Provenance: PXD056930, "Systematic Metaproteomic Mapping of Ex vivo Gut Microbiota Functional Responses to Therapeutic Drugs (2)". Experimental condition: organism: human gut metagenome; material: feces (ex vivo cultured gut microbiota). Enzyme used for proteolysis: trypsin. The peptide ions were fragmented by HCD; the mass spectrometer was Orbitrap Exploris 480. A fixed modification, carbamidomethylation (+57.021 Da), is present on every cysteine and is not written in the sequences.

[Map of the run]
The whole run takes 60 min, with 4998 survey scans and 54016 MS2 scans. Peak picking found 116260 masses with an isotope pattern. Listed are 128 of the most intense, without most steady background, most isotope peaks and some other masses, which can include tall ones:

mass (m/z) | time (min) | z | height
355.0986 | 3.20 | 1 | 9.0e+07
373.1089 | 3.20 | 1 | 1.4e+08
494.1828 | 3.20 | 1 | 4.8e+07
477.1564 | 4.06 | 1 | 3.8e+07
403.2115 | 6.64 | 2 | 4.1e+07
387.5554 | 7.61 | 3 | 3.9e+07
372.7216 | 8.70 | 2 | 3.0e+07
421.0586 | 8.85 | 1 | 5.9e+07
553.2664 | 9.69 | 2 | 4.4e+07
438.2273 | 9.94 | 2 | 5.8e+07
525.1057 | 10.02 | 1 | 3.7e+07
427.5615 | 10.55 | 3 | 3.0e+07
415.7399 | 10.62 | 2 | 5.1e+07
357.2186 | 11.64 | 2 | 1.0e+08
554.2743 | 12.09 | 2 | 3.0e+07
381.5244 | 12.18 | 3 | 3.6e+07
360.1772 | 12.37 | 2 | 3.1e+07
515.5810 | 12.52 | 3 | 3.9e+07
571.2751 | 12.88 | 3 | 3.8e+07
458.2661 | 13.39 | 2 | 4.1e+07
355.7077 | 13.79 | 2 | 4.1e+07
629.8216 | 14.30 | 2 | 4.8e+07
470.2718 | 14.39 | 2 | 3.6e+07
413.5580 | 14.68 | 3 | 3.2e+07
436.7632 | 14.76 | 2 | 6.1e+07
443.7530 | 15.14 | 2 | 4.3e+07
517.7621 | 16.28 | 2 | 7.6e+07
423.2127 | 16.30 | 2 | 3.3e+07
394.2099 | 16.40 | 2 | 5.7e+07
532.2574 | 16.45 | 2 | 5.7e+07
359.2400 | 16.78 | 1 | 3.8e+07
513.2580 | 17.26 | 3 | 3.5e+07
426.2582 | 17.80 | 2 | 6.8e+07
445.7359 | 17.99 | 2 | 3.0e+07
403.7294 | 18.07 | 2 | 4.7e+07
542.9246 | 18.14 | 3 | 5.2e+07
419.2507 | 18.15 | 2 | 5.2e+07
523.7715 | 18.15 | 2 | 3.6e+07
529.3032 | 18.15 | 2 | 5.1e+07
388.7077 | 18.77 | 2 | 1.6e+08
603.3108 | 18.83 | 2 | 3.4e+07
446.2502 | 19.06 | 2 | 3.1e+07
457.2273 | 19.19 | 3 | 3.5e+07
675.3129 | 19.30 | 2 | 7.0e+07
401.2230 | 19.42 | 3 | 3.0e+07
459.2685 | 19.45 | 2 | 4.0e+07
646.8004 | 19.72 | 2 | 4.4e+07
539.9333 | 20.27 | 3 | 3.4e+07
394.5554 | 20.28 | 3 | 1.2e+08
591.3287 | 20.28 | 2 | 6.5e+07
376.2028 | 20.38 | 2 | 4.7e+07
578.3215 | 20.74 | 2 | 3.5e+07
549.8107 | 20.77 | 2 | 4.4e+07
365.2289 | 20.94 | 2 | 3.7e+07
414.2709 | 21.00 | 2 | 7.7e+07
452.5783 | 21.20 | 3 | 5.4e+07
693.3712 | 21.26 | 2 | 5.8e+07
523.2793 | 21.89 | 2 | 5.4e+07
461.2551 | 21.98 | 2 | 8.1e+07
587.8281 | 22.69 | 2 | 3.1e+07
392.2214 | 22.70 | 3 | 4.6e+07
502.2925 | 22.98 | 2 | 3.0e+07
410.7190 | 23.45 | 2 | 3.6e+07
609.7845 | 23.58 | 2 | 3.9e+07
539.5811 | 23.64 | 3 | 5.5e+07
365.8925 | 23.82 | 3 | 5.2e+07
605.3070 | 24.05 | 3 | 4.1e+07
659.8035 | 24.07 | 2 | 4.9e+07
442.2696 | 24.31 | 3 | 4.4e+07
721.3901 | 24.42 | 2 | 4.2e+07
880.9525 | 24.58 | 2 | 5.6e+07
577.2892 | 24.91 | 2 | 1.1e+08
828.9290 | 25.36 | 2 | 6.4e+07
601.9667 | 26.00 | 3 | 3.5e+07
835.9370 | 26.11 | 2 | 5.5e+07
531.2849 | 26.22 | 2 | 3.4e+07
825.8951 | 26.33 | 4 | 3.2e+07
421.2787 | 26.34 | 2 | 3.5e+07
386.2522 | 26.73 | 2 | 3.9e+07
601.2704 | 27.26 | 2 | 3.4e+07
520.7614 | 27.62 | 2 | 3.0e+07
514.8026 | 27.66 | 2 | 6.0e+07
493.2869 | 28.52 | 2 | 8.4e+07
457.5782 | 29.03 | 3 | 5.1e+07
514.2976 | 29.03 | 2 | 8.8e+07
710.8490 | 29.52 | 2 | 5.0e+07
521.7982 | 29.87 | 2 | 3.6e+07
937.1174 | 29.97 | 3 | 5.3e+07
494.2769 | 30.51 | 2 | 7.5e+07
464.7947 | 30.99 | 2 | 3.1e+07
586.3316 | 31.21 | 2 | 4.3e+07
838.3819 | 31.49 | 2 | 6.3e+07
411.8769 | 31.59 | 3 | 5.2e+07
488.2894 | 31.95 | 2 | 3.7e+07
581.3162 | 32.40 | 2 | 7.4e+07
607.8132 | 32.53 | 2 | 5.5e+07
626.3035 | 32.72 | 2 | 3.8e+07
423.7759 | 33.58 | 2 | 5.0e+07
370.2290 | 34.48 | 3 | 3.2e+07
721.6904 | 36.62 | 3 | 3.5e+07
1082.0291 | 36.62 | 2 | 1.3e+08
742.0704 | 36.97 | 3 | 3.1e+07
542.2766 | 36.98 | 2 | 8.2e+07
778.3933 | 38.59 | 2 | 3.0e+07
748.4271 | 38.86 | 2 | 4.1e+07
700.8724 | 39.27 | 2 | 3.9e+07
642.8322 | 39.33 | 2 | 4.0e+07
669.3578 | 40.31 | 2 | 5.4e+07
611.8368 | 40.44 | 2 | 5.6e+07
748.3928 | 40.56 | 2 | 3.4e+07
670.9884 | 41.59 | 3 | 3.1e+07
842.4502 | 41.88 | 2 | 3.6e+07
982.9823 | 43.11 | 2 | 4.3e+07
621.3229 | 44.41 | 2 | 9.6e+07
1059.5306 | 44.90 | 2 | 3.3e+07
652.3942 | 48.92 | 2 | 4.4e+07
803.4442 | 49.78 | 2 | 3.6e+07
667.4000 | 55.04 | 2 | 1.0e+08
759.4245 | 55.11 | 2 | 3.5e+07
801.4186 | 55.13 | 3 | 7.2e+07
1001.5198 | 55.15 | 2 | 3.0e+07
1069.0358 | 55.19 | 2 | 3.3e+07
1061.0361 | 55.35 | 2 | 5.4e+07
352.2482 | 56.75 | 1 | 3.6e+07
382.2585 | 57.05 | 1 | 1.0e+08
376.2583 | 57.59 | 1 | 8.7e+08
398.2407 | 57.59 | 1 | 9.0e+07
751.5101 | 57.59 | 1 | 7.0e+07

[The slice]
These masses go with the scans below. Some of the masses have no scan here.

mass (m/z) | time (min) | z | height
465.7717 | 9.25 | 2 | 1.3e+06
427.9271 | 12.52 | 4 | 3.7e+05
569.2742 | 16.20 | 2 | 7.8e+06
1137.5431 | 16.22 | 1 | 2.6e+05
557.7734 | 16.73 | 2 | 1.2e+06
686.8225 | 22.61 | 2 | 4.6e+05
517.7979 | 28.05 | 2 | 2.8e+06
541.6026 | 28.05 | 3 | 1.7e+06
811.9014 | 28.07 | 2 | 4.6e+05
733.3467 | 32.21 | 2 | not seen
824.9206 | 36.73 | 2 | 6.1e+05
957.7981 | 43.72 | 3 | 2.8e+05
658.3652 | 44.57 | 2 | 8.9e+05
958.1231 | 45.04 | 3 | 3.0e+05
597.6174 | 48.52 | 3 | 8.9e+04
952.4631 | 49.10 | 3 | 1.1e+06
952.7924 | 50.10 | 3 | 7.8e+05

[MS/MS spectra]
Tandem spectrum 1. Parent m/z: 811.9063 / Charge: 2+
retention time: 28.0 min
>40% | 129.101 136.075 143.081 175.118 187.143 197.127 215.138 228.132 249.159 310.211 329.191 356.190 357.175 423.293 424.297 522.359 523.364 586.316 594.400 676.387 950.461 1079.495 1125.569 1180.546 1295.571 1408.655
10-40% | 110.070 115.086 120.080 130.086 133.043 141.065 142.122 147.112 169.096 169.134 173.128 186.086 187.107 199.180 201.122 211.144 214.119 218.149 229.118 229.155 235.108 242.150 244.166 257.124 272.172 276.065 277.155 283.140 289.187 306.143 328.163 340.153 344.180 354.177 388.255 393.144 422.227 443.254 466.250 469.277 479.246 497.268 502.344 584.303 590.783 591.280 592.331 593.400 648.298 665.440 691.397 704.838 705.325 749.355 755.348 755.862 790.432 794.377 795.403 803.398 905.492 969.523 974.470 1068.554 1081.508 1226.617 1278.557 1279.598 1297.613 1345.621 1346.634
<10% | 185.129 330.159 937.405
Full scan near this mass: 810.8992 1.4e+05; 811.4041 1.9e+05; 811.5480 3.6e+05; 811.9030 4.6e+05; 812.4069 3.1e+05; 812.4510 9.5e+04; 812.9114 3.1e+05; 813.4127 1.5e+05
Explained peaks:
110.070 H immonium
133.043 C(cam) immonium
175.118 y1
187.143 a2
197.127 b2-18
215.138 b2
272.172 y2
310.211 b3-18
329.191 y3
443.254 b4
466.250 y4
590.783 y10(2+)
591.280 y10(2+) isotope
648.298 y11(2+)
676.387 y6
704.838 y12(2+)
755.348 y13(2+)
790.432 y7
803.398 p-17(2+)
950.461 y8
1079.495 y9
1180.546 y10
1278.557 y11-17
1295.571 y11
1408.655 y12
Sequence: ITLDTECNPLHGPR (confidence 90%)

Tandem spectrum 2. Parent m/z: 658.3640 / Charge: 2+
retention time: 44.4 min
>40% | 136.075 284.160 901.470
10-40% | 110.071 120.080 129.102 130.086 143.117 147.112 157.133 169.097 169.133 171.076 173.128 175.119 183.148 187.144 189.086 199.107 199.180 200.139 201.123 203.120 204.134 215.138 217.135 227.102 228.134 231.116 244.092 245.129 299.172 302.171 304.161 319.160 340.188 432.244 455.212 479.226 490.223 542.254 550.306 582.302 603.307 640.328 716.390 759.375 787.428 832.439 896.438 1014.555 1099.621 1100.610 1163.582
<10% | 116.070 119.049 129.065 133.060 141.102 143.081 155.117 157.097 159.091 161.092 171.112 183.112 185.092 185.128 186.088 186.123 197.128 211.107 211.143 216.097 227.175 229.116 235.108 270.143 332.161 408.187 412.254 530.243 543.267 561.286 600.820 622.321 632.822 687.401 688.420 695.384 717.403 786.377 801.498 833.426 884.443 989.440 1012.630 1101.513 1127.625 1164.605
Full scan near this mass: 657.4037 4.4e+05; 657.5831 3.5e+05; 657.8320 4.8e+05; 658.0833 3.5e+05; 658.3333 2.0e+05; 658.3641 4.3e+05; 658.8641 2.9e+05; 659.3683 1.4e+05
Explained peaks:
161.092 a2
171.076 b2-18
175.119 y1
189.086 b2
284.160 b3-18
299.172 internal-INA
302.171 b3
304.161 y2
412.254 internal-LINA
490.223 y4
603.307 y5
716.390 y6
787.428 y7
884.443 y8-17
901.470 y8
1014.555 y9
Sequence: STLINALIGEER (confidence 99%)
Likely interfering peptide: NLDQAPFYAIMVTPAVHHTM[Oxidation]GGIK (4+), giving y1 147.112, b2 228.134, b5 542.254, y6 622.321, y7 759.375, b7 786.377, y8 896.438

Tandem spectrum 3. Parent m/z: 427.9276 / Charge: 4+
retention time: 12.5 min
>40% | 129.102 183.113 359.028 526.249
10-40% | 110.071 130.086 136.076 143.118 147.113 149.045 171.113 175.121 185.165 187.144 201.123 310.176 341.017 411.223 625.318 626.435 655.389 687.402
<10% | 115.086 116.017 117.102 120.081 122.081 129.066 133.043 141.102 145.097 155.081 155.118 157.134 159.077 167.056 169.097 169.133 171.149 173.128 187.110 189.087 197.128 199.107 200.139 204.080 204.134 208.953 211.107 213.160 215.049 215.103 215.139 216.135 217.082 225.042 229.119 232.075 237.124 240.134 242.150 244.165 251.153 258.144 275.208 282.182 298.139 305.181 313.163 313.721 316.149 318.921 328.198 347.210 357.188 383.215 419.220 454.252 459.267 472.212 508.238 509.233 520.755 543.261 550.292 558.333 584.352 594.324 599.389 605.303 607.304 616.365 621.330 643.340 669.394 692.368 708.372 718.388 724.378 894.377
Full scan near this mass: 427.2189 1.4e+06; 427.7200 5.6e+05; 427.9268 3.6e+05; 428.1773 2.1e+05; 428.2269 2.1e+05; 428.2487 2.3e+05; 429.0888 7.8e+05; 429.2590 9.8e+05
Explained peaks: no assignments
Sequence: unknown

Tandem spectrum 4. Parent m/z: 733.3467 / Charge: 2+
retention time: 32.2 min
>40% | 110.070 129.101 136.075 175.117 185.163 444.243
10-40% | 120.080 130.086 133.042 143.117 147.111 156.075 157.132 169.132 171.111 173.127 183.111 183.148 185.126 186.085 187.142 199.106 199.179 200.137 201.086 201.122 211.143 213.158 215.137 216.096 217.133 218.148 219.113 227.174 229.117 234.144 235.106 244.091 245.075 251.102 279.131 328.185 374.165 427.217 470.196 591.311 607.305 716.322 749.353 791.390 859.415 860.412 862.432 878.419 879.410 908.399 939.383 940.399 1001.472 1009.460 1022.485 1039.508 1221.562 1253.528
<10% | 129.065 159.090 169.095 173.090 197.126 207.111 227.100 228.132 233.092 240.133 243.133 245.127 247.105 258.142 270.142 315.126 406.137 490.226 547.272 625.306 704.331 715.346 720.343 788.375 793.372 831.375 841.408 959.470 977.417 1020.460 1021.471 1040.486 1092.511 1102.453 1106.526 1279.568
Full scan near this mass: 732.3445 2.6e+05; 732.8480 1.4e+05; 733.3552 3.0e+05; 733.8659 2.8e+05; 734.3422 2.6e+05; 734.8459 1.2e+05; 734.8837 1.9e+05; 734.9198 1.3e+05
Explained peaks:
120.080 F immonium
129.101 y1-18
130.086 y1-17
147.111 y1
185.163 a2
200.137 y2-18
201.122 y2-17
213.158 b2
218.148 y2
328.185 b3
427.217 y4-17
444.243 y4
591.311 y5
791.390 y7
860.412 y8-18
878.419 y8
1009.460 y9
1253.528 y11
Sequence: LVDEMSAEFPEAK (confidence 99%)

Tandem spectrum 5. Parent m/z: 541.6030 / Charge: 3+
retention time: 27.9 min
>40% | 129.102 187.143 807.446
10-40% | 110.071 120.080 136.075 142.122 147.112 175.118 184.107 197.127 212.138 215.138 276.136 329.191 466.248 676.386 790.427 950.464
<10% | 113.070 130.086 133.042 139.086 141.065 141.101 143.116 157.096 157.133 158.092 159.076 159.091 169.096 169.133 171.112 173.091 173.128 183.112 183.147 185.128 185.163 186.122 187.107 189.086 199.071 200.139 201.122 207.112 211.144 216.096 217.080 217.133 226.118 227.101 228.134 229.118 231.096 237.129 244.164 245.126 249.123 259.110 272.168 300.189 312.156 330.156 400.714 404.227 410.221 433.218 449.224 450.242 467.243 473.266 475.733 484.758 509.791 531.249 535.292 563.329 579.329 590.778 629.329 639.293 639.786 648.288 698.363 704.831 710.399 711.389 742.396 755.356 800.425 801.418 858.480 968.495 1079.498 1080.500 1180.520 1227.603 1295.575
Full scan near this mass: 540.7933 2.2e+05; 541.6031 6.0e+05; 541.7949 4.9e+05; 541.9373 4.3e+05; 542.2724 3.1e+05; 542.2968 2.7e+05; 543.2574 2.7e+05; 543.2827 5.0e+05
Same neutral mass as scan 1, at another charge and at about the same time. Shared peaks include scan 1's y7, y8, y9, y10(2+), y11, y11(2+), y12(2+) and y13(2+).
Explained peaks:
110.071 H immonium
133.042 C(cam) immonium
158.092 y1-17
175.118 y1
187.143 a2
197.127 b2-18
215.138 b2
272.168 y2
329.191 y3
449.224 y4-17
466.248 y4
475.733 y8(2+)
531.249 y9-18(2+)
579.329 y5
590.778 y10(2+)
639.293 b11-17(2+)
648.288 y11(2+)
676.386 y6
704.831 y12(2+)
755.356 y13(2+)
790.427 y7
950.464 y8
1079.498 y9
1080.500 y9 isotope
1295.575 y11
Sequence: ITLDTECNPLHGPR (confidence 99%)

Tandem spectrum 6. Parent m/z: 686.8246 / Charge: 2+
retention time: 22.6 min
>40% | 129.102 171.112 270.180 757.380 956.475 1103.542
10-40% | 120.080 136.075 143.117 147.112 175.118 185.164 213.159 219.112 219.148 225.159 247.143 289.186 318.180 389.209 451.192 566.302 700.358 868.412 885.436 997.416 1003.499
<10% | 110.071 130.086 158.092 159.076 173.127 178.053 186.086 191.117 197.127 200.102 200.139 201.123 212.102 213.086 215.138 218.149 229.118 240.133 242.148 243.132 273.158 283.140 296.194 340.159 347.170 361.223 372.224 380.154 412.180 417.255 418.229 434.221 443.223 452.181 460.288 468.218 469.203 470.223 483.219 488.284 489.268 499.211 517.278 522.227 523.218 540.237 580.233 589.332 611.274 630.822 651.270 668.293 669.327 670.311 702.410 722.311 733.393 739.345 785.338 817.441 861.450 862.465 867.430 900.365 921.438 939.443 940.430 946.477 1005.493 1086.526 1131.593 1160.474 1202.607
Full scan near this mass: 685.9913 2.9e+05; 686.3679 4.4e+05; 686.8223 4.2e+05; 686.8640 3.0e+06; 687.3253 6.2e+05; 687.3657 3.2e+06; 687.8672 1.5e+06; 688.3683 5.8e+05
Explained peaks:
136.075 Y immonium
158.092 y1-17
175.118 y1
185.164 a2
213.159 b2
499.211 y9(2+)
670.311 y6
785.338 y7
900.365 y8
997.416 y9
1160.474 y10
Sequence: VLYPDDSTYSGR (confidence 90%)

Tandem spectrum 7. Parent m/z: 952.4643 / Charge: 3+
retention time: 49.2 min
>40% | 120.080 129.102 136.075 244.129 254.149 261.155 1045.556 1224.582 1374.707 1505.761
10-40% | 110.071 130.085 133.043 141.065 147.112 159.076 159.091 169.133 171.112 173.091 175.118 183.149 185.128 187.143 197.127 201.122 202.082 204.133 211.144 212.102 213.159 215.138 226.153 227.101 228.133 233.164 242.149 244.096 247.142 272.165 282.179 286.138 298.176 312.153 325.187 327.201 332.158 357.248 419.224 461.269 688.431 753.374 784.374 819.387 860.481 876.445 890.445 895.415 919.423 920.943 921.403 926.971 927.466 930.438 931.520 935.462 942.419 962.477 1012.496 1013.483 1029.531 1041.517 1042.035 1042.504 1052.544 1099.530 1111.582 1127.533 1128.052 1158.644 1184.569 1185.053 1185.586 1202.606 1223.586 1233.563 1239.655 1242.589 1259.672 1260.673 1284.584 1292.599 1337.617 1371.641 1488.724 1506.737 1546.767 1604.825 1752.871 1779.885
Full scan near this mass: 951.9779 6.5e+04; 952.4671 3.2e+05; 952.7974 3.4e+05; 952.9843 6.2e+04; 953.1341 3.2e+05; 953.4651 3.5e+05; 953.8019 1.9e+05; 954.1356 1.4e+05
Explained peaks:
120.080 F immonium
129.102 y1-18
130.085 y1-17
141.065 b2-18
147.112 y1
159.076 b2
171.112 internal-IG
173.091 internal-TA
187.143 internal-TL-28
197.127 internal-TL-18
201.122 internal-SI
204.133 y2
215.138 internal-TL
228.133 internal-LN
244.129 y3-17
247.142 internal-FV
254.149 b3-18
261.155 y3
272.165 b3
419.224 internal-ATFV
461.269 y5
688.431 y7
753.374 y15(2+)
860.481 y9
876.445 y17(2+)
926.971 y18(2+)
927.466 y18(2+) isotope
931.520 y10
962.477 y19(2+)
1041.517 y21(2+)
1045.556 y11
1127.533 y23(2+)
1158.644 y12
1184.569 y24(2+)
1233.563 y25-17(2+)
1259.672 y13
1260.673 y13 isotope
1292.599 y26(2+)
1374.707 y14
1488.724 y15-17
1505.761 y15
1604.825 y16
Sequence: GTLTDNGDGTATFVMDTLNAGDKVSIGGK (confidence 99%)

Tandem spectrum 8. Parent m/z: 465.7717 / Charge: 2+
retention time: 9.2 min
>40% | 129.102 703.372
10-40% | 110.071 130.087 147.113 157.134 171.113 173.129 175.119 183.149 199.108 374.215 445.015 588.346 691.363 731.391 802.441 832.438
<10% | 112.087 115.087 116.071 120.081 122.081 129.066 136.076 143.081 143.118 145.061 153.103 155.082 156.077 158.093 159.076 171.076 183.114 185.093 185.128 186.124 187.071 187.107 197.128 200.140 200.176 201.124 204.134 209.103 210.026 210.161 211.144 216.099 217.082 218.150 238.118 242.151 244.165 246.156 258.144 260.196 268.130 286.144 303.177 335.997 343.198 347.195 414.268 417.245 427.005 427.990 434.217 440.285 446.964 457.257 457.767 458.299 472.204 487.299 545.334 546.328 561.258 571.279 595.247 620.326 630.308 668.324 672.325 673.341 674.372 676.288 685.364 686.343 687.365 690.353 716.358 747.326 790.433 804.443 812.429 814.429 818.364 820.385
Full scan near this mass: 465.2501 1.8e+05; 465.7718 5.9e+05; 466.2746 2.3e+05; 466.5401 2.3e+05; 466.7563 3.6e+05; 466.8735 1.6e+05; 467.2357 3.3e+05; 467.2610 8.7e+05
Explained peaks:
112.087 R-17 immonium
158.093 y1-17
175.119 y1
200.176 a2
210.161 b2-18
211.144 b2-17
242.151 internal-LGA
246.156 y2
343.198 b3
374.215 y4
457.257 p-17(2+)
487.299 y5
588.346 y6
685.364 y7-18
686.343 y7-17
703.372 y7
802.441 y8
Sequence: KVDTLGAAR (confidence 98%)
Likely interfering peptide: HAQEEMTHMQR (3+), giving b2 209.103, y2 303.177, y3 434.217, y4 571.279, b5 595.247, y5 672.325

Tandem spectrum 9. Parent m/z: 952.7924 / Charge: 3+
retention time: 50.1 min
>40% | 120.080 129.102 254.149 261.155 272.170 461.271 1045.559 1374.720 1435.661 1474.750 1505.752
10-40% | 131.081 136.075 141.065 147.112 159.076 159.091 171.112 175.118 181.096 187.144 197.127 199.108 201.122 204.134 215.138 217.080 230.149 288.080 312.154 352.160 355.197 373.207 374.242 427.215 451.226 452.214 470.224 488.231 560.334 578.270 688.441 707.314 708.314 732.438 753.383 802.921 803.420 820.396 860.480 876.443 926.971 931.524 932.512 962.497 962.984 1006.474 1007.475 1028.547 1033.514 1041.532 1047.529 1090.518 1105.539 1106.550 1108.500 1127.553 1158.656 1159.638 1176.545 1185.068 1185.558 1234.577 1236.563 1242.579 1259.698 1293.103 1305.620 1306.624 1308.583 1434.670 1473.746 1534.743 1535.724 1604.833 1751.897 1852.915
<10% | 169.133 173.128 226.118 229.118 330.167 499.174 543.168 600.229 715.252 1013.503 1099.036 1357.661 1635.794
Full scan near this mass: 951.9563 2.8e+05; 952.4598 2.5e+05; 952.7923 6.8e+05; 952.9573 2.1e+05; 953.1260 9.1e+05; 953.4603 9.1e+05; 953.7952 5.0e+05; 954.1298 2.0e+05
Relative to scan 7, the neutral mass is about 0.98 Da heavier. Recurring here: that scan's y15, y15(2+), y16, y17(2+), y18(2+), y19(2+), y21(2+) and y23(2+). Moved by the same mass, divided by the ion's charge: scan 7's y24(2+) to 1185.068, y26(2+) to 1293.103.
Explained peaks:
120.080 F immonium
129.102 y1-18
131.081 y3(2+)
141.065 b2-18
147.112 y1
159.076 b2
171.112 internal-IG
173.128 internal-SI-28
187.144 internal-TL-28
197.127 internal-TL-18
201.122 internal-SI
204.134 y2
215.138 internal-TL
217.080 internal-TD
254.149 b3-18
261.155 y3
288.080 internal-DN[Deamidated]G
312.154 internal-LTD-18
330.167 internal-LTD
355.197 b4-18
373.207 b4
374.242 y4
461.271 y5
470.224 b5-18
488.231 b5
560.334 y6
688.441 y7
753.383 y15(2+)
802.921 y16(2+)
803.420 y16(2+) isotope
860.480 y9
876.443 y17(2+)
926.971 y18(2+)
931.524 y10
962.497 y19(2+)
1028.547 y11-17
1041.532 y21(2+)
1045.559 y11
1090.518 y22-17(2+)
1099.036 y22(2+)
1127.553 y23(2+)
1158.656 y12
1176.545 y24-17(2+)
1185.068 y24(2+)
1242.579 y25(2+)
1259.698 y13
1293.103 y26(2+)
1374.720 y14
1505.752 y15
1604.833 y16
1751.897 y17
1852.915 y18
Sequence: GTLTDN[Deamidated]GDGTATFVMDTLNAGDKVSIGGK (confidence 90%)

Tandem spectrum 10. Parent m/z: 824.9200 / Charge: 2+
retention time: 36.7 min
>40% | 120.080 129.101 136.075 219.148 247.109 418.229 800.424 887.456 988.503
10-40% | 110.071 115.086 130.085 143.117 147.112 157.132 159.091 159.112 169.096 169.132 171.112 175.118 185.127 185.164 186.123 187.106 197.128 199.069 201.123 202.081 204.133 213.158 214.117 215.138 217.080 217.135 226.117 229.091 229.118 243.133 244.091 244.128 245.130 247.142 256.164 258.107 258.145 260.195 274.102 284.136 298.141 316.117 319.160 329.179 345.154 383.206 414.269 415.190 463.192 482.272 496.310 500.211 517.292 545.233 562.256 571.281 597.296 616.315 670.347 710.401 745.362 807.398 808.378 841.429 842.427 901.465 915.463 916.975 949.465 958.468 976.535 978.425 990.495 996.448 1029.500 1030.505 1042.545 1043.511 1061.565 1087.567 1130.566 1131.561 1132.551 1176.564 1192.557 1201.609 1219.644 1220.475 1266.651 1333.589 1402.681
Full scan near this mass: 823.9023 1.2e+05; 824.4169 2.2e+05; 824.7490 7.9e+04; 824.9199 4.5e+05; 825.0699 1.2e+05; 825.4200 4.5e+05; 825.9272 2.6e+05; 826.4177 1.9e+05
Explained peaks:
120.080 F immonium
129.101 y1-18
130.085 y1-17
147.112 y1
159.091 W immonium
186.123 y2-18
187.106 y2-17
204.133 y2
219.148 a2
247.142 b2
319.160 y3
383.206 internal-PWV
415.190 internal-SNNV
418.229 y4
463.192 internal-FSNN
482.272 internal-PWVV
517.292 y5
545.233 b5-17
562.256 b5
597.296 internal-PWVVD
800.424 y7
887.456 y8
988.503 y9
1087.567 y10
1132.551 b10
1201.609 y11
1402.681 y13
Sequence: VFSNNVTSPWVVDGK (confidence 99%)

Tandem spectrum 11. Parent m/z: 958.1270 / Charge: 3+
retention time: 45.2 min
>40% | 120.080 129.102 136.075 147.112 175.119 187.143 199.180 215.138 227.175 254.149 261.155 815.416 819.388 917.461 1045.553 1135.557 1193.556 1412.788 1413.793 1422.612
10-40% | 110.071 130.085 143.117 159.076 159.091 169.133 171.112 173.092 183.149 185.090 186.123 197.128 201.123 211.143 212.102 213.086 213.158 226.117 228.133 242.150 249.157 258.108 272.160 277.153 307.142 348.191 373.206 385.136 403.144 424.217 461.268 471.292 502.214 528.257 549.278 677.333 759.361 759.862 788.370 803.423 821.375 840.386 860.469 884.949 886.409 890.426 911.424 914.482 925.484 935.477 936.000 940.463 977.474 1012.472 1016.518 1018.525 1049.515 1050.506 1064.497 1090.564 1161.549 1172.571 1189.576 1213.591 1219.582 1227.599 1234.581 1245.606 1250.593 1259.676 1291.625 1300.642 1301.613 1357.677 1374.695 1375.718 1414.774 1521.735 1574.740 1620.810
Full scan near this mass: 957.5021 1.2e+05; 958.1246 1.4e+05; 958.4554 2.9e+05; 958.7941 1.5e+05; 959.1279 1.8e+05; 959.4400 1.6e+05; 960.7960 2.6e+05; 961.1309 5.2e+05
Explained peaks:
120.080 F immonium
129.102 y1-18
130.085 y1-17
147.112 y1
159.076 b2
186.123 y2-18
228.133 internal-IGG
254.149 b3-18
261.155 y3
272.160 b3
348.191 internal-TFV
373.206 b4
461.268 y5
860.469 y9
914.482 y10-17
1045.553 y11
1049.515 y21(2+)
1135.557 y23(2+)
1259.676 y13
1291.625 y26-18(2+)
1357.677 y14-17
1374.695 y14
1521.735 y15
1620.810 y16
Sequence: GTLTDNGDGTATFVM[Oxidation]DTLNAGDKVSIGGK at M+1 (confidence 75%) / GTLTDN[Deamidated]GDGTATFVM[Oxidation]DTLNAGDKVSIGGK (confidence 20%)

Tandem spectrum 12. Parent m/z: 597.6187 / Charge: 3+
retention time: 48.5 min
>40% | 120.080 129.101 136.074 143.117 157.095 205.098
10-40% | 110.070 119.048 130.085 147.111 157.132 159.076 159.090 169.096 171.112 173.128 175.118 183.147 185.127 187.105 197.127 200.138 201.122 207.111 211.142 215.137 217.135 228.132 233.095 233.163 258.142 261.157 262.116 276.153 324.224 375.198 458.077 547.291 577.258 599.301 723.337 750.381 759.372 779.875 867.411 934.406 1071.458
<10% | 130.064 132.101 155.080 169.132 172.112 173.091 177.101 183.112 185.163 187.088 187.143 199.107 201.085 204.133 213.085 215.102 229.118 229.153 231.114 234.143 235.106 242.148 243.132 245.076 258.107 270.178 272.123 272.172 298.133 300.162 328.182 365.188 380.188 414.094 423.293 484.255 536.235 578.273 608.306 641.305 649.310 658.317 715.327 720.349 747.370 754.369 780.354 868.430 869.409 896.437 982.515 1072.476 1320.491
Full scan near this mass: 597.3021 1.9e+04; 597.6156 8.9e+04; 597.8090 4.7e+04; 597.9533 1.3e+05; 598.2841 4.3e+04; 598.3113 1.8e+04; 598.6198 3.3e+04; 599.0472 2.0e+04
Explained peaks: no assignments
Sequence: no reliable match

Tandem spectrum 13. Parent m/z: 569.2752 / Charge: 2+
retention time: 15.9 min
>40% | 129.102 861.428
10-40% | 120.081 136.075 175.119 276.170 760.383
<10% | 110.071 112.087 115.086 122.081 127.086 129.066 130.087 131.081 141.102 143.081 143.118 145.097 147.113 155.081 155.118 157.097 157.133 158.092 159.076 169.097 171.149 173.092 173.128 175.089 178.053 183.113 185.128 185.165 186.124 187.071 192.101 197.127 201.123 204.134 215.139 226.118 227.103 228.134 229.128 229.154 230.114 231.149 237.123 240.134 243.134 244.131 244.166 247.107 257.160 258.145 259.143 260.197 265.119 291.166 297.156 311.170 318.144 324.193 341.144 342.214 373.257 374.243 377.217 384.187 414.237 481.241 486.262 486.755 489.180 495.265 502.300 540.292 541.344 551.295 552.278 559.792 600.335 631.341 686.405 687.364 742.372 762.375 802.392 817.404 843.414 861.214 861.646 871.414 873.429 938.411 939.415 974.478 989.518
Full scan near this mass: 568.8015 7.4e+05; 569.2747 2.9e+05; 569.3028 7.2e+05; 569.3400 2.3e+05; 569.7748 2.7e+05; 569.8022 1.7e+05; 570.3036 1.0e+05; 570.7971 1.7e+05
Explained peaks:
129.102 y1-18
130.087 y1-17
136.075 Y immonium
147.113 y1
237.123 a2
247.107 b2-18
260.197 y2
265.119 b2
318.144 b3-18
374.243 y3
486.262 y4-17
600.335 y5
687.364 y6
802.392 y7
873.429 y8
974.478 y9
Sequence: YTADSPENIK (confidence 99%)

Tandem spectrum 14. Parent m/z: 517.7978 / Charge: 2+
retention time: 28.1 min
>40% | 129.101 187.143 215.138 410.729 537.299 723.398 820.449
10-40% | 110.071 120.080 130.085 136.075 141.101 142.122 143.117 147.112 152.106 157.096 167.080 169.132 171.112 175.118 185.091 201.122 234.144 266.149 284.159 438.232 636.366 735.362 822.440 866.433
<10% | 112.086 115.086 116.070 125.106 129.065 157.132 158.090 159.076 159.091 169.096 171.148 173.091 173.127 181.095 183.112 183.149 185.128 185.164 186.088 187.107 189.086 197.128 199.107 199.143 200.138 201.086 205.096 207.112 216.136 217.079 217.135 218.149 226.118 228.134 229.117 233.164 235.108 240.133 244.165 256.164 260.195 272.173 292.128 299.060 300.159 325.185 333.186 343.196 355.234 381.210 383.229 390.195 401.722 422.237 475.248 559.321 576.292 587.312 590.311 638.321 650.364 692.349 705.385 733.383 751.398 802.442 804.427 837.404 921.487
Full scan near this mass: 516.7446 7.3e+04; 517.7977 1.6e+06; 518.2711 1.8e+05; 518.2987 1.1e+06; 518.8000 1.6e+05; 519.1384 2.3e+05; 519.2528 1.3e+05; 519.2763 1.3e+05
Explained peaks:
120.080 F immonium
129.101 y1-18
130.085 y1-17
147.112 y1
157.096 internal-VG
167.080 internal-PS-18
169.096 internal-SV-18
171.112 internal-TP-28
171.148 internal-VV-28
181.095 internal-TP-18
185.091 internal-PS
187.107 internal-SV
187.143 a2
197.128 b2-18
199.107 internal-TP
199.143 internal-VV
205.096 internal-GF
207.112 internal-FS-28
215.138 b2
216.136 y2-18
234.144 y2
235.108 internal-FS
256.164 internal-VVG
266.149 internal-PSV-18
284.159 internal-PSV
292.128 internal-GFS
343.196 internal-SVVG
381.210 y3
383.229 internal-PSVV
401.722 y8-18(2+)
410.729 y8(2+)
438.232 y4
537.299 y5
587.312 internal-PSVVGF
636.366 y6
705.385 y7-18
723.398 y7
802.442 y8-18
820.449 y8
Sequence: LTPSVVGFSK (confidence 99%)

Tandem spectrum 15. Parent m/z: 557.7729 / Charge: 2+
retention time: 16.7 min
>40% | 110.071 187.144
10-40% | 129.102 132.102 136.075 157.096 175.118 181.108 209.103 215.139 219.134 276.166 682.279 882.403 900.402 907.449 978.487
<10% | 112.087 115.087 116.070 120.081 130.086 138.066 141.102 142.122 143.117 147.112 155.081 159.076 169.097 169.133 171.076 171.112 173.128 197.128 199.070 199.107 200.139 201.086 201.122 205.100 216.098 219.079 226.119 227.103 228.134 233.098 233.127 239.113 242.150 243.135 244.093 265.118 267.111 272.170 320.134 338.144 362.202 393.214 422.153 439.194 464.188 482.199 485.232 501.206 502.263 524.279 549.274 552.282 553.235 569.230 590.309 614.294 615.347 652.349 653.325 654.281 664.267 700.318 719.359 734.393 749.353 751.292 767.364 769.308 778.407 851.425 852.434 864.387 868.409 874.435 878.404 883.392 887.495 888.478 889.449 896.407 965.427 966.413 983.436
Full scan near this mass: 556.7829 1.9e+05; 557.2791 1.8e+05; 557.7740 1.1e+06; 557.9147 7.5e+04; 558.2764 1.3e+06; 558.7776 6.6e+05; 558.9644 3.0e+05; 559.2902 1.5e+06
Explained peaks:
110.071 H immonium
132.102 y1
187.144 a2
197.128 b2-18
201.086 internal-AE
201.122 y2-18
215.139 b2
216.098 internal-TN
219.134 y2
239.113 internal-HT
244.093 internal-NE
320.134 internal-AEH-18
338.144 internal-AEH
439.194 internal-AEHT
482.199 internal-EHTN
524.279 a5
552.282 b5
653.325 b6
700.318 y6
749.353 b7-18
767.364 b7
868.409 a8
878.404 b8-18
882.403 y8-18
896.407 b8
900.402 y8
965.427 b9-18
966.413 b9-17
983.436 b9
Sequence: TIAEHTNESI (confidence 99%)

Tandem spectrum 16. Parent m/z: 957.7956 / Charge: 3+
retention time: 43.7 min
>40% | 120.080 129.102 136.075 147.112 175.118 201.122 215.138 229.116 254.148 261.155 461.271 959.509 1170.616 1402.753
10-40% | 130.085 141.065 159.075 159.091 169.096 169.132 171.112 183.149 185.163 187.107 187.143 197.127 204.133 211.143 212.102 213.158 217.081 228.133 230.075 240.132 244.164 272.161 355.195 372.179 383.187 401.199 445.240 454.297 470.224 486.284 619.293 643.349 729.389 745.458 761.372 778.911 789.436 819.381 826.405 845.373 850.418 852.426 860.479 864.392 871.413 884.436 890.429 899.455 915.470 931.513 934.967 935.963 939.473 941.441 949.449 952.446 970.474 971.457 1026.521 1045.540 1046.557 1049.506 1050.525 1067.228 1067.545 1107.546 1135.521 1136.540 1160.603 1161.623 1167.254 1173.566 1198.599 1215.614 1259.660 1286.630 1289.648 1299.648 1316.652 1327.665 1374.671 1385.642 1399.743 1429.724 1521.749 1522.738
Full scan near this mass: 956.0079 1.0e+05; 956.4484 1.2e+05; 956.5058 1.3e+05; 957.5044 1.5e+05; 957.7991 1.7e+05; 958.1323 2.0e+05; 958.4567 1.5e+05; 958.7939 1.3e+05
Against scan 7, the neutral mass is about 15.99 Da heavier. Shared peaks include scan 7's b3, y1, y2, y3, y5, y9, y10 and y11. Shifted by that mass, divided by the ion's charge: scan 7's y15 to 1521.749, y15(2+) to 761.372, y17(2+) to 884.436, y18(2+) to 934.967, y19(2+) to 970.474.
Explained peaks:
120.080 F immonium
129.102 y1-18
130.085 y1-17
141.065 b2-18
147.112 y1
159.075 b2
187.107 y2-17
204.133 y2
228.133 internal-IGG
230.075 internal-GDG
244.164 a3
254.148 b3-18
261.155 y3
272.161 b3
355.195 b4-18
461.271 y5
470.224 b5-18
761.372 y15(2+)
860.479 y9
884.436 y17(2+)
931.513 y10
934.967 y18(2+)
970.474 y19(2+)
1045.540 y11
1049.506 y21(2+)
1521.749 y15
Sequence: GTLTDNGDGTATFVM[Oxidation]DTLNAGDKVSIGGK (confidence 90%)

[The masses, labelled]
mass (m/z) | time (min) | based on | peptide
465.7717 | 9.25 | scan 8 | KVDTLGAAR
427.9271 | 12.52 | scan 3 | unknown
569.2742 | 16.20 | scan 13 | YTADSPENIK
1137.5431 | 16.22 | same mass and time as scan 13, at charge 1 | YTADSPENIK
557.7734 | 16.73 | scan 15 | TIAEHTNESI
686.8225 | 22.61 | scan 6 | VLYPDDSTYSGR
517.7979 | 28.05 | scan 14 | LTPSVVGFSK
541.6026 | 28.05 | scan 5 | ITLDTECNPLHGPR
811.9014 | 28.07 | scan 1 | ITLDTECNPLHGPR
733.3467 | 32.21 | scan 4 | LVDEMSAEFPEAK
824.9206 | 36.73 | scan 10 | VFSNNVTSPWVVDGK
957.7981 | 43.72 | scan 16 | GTLTDNGDGTATFVM[Oxidation]DTLNAGDKVSIGGK
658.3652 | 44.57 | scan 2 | STLINALIGEER
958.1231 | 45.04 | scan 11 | GTLTDNGDGTATFVM[Oxidation]DTLNAGDKVSIGGK at M+1 (uncertain)
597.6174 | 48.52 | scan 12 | unknown
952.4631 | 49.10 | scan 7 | GTLTDNGDGTATFVMDTLNAGDKVSIGGK
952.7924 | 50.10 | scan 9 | GTLTDN[Deamidated]GDGTATFVMDTLNAGDKVSIGGK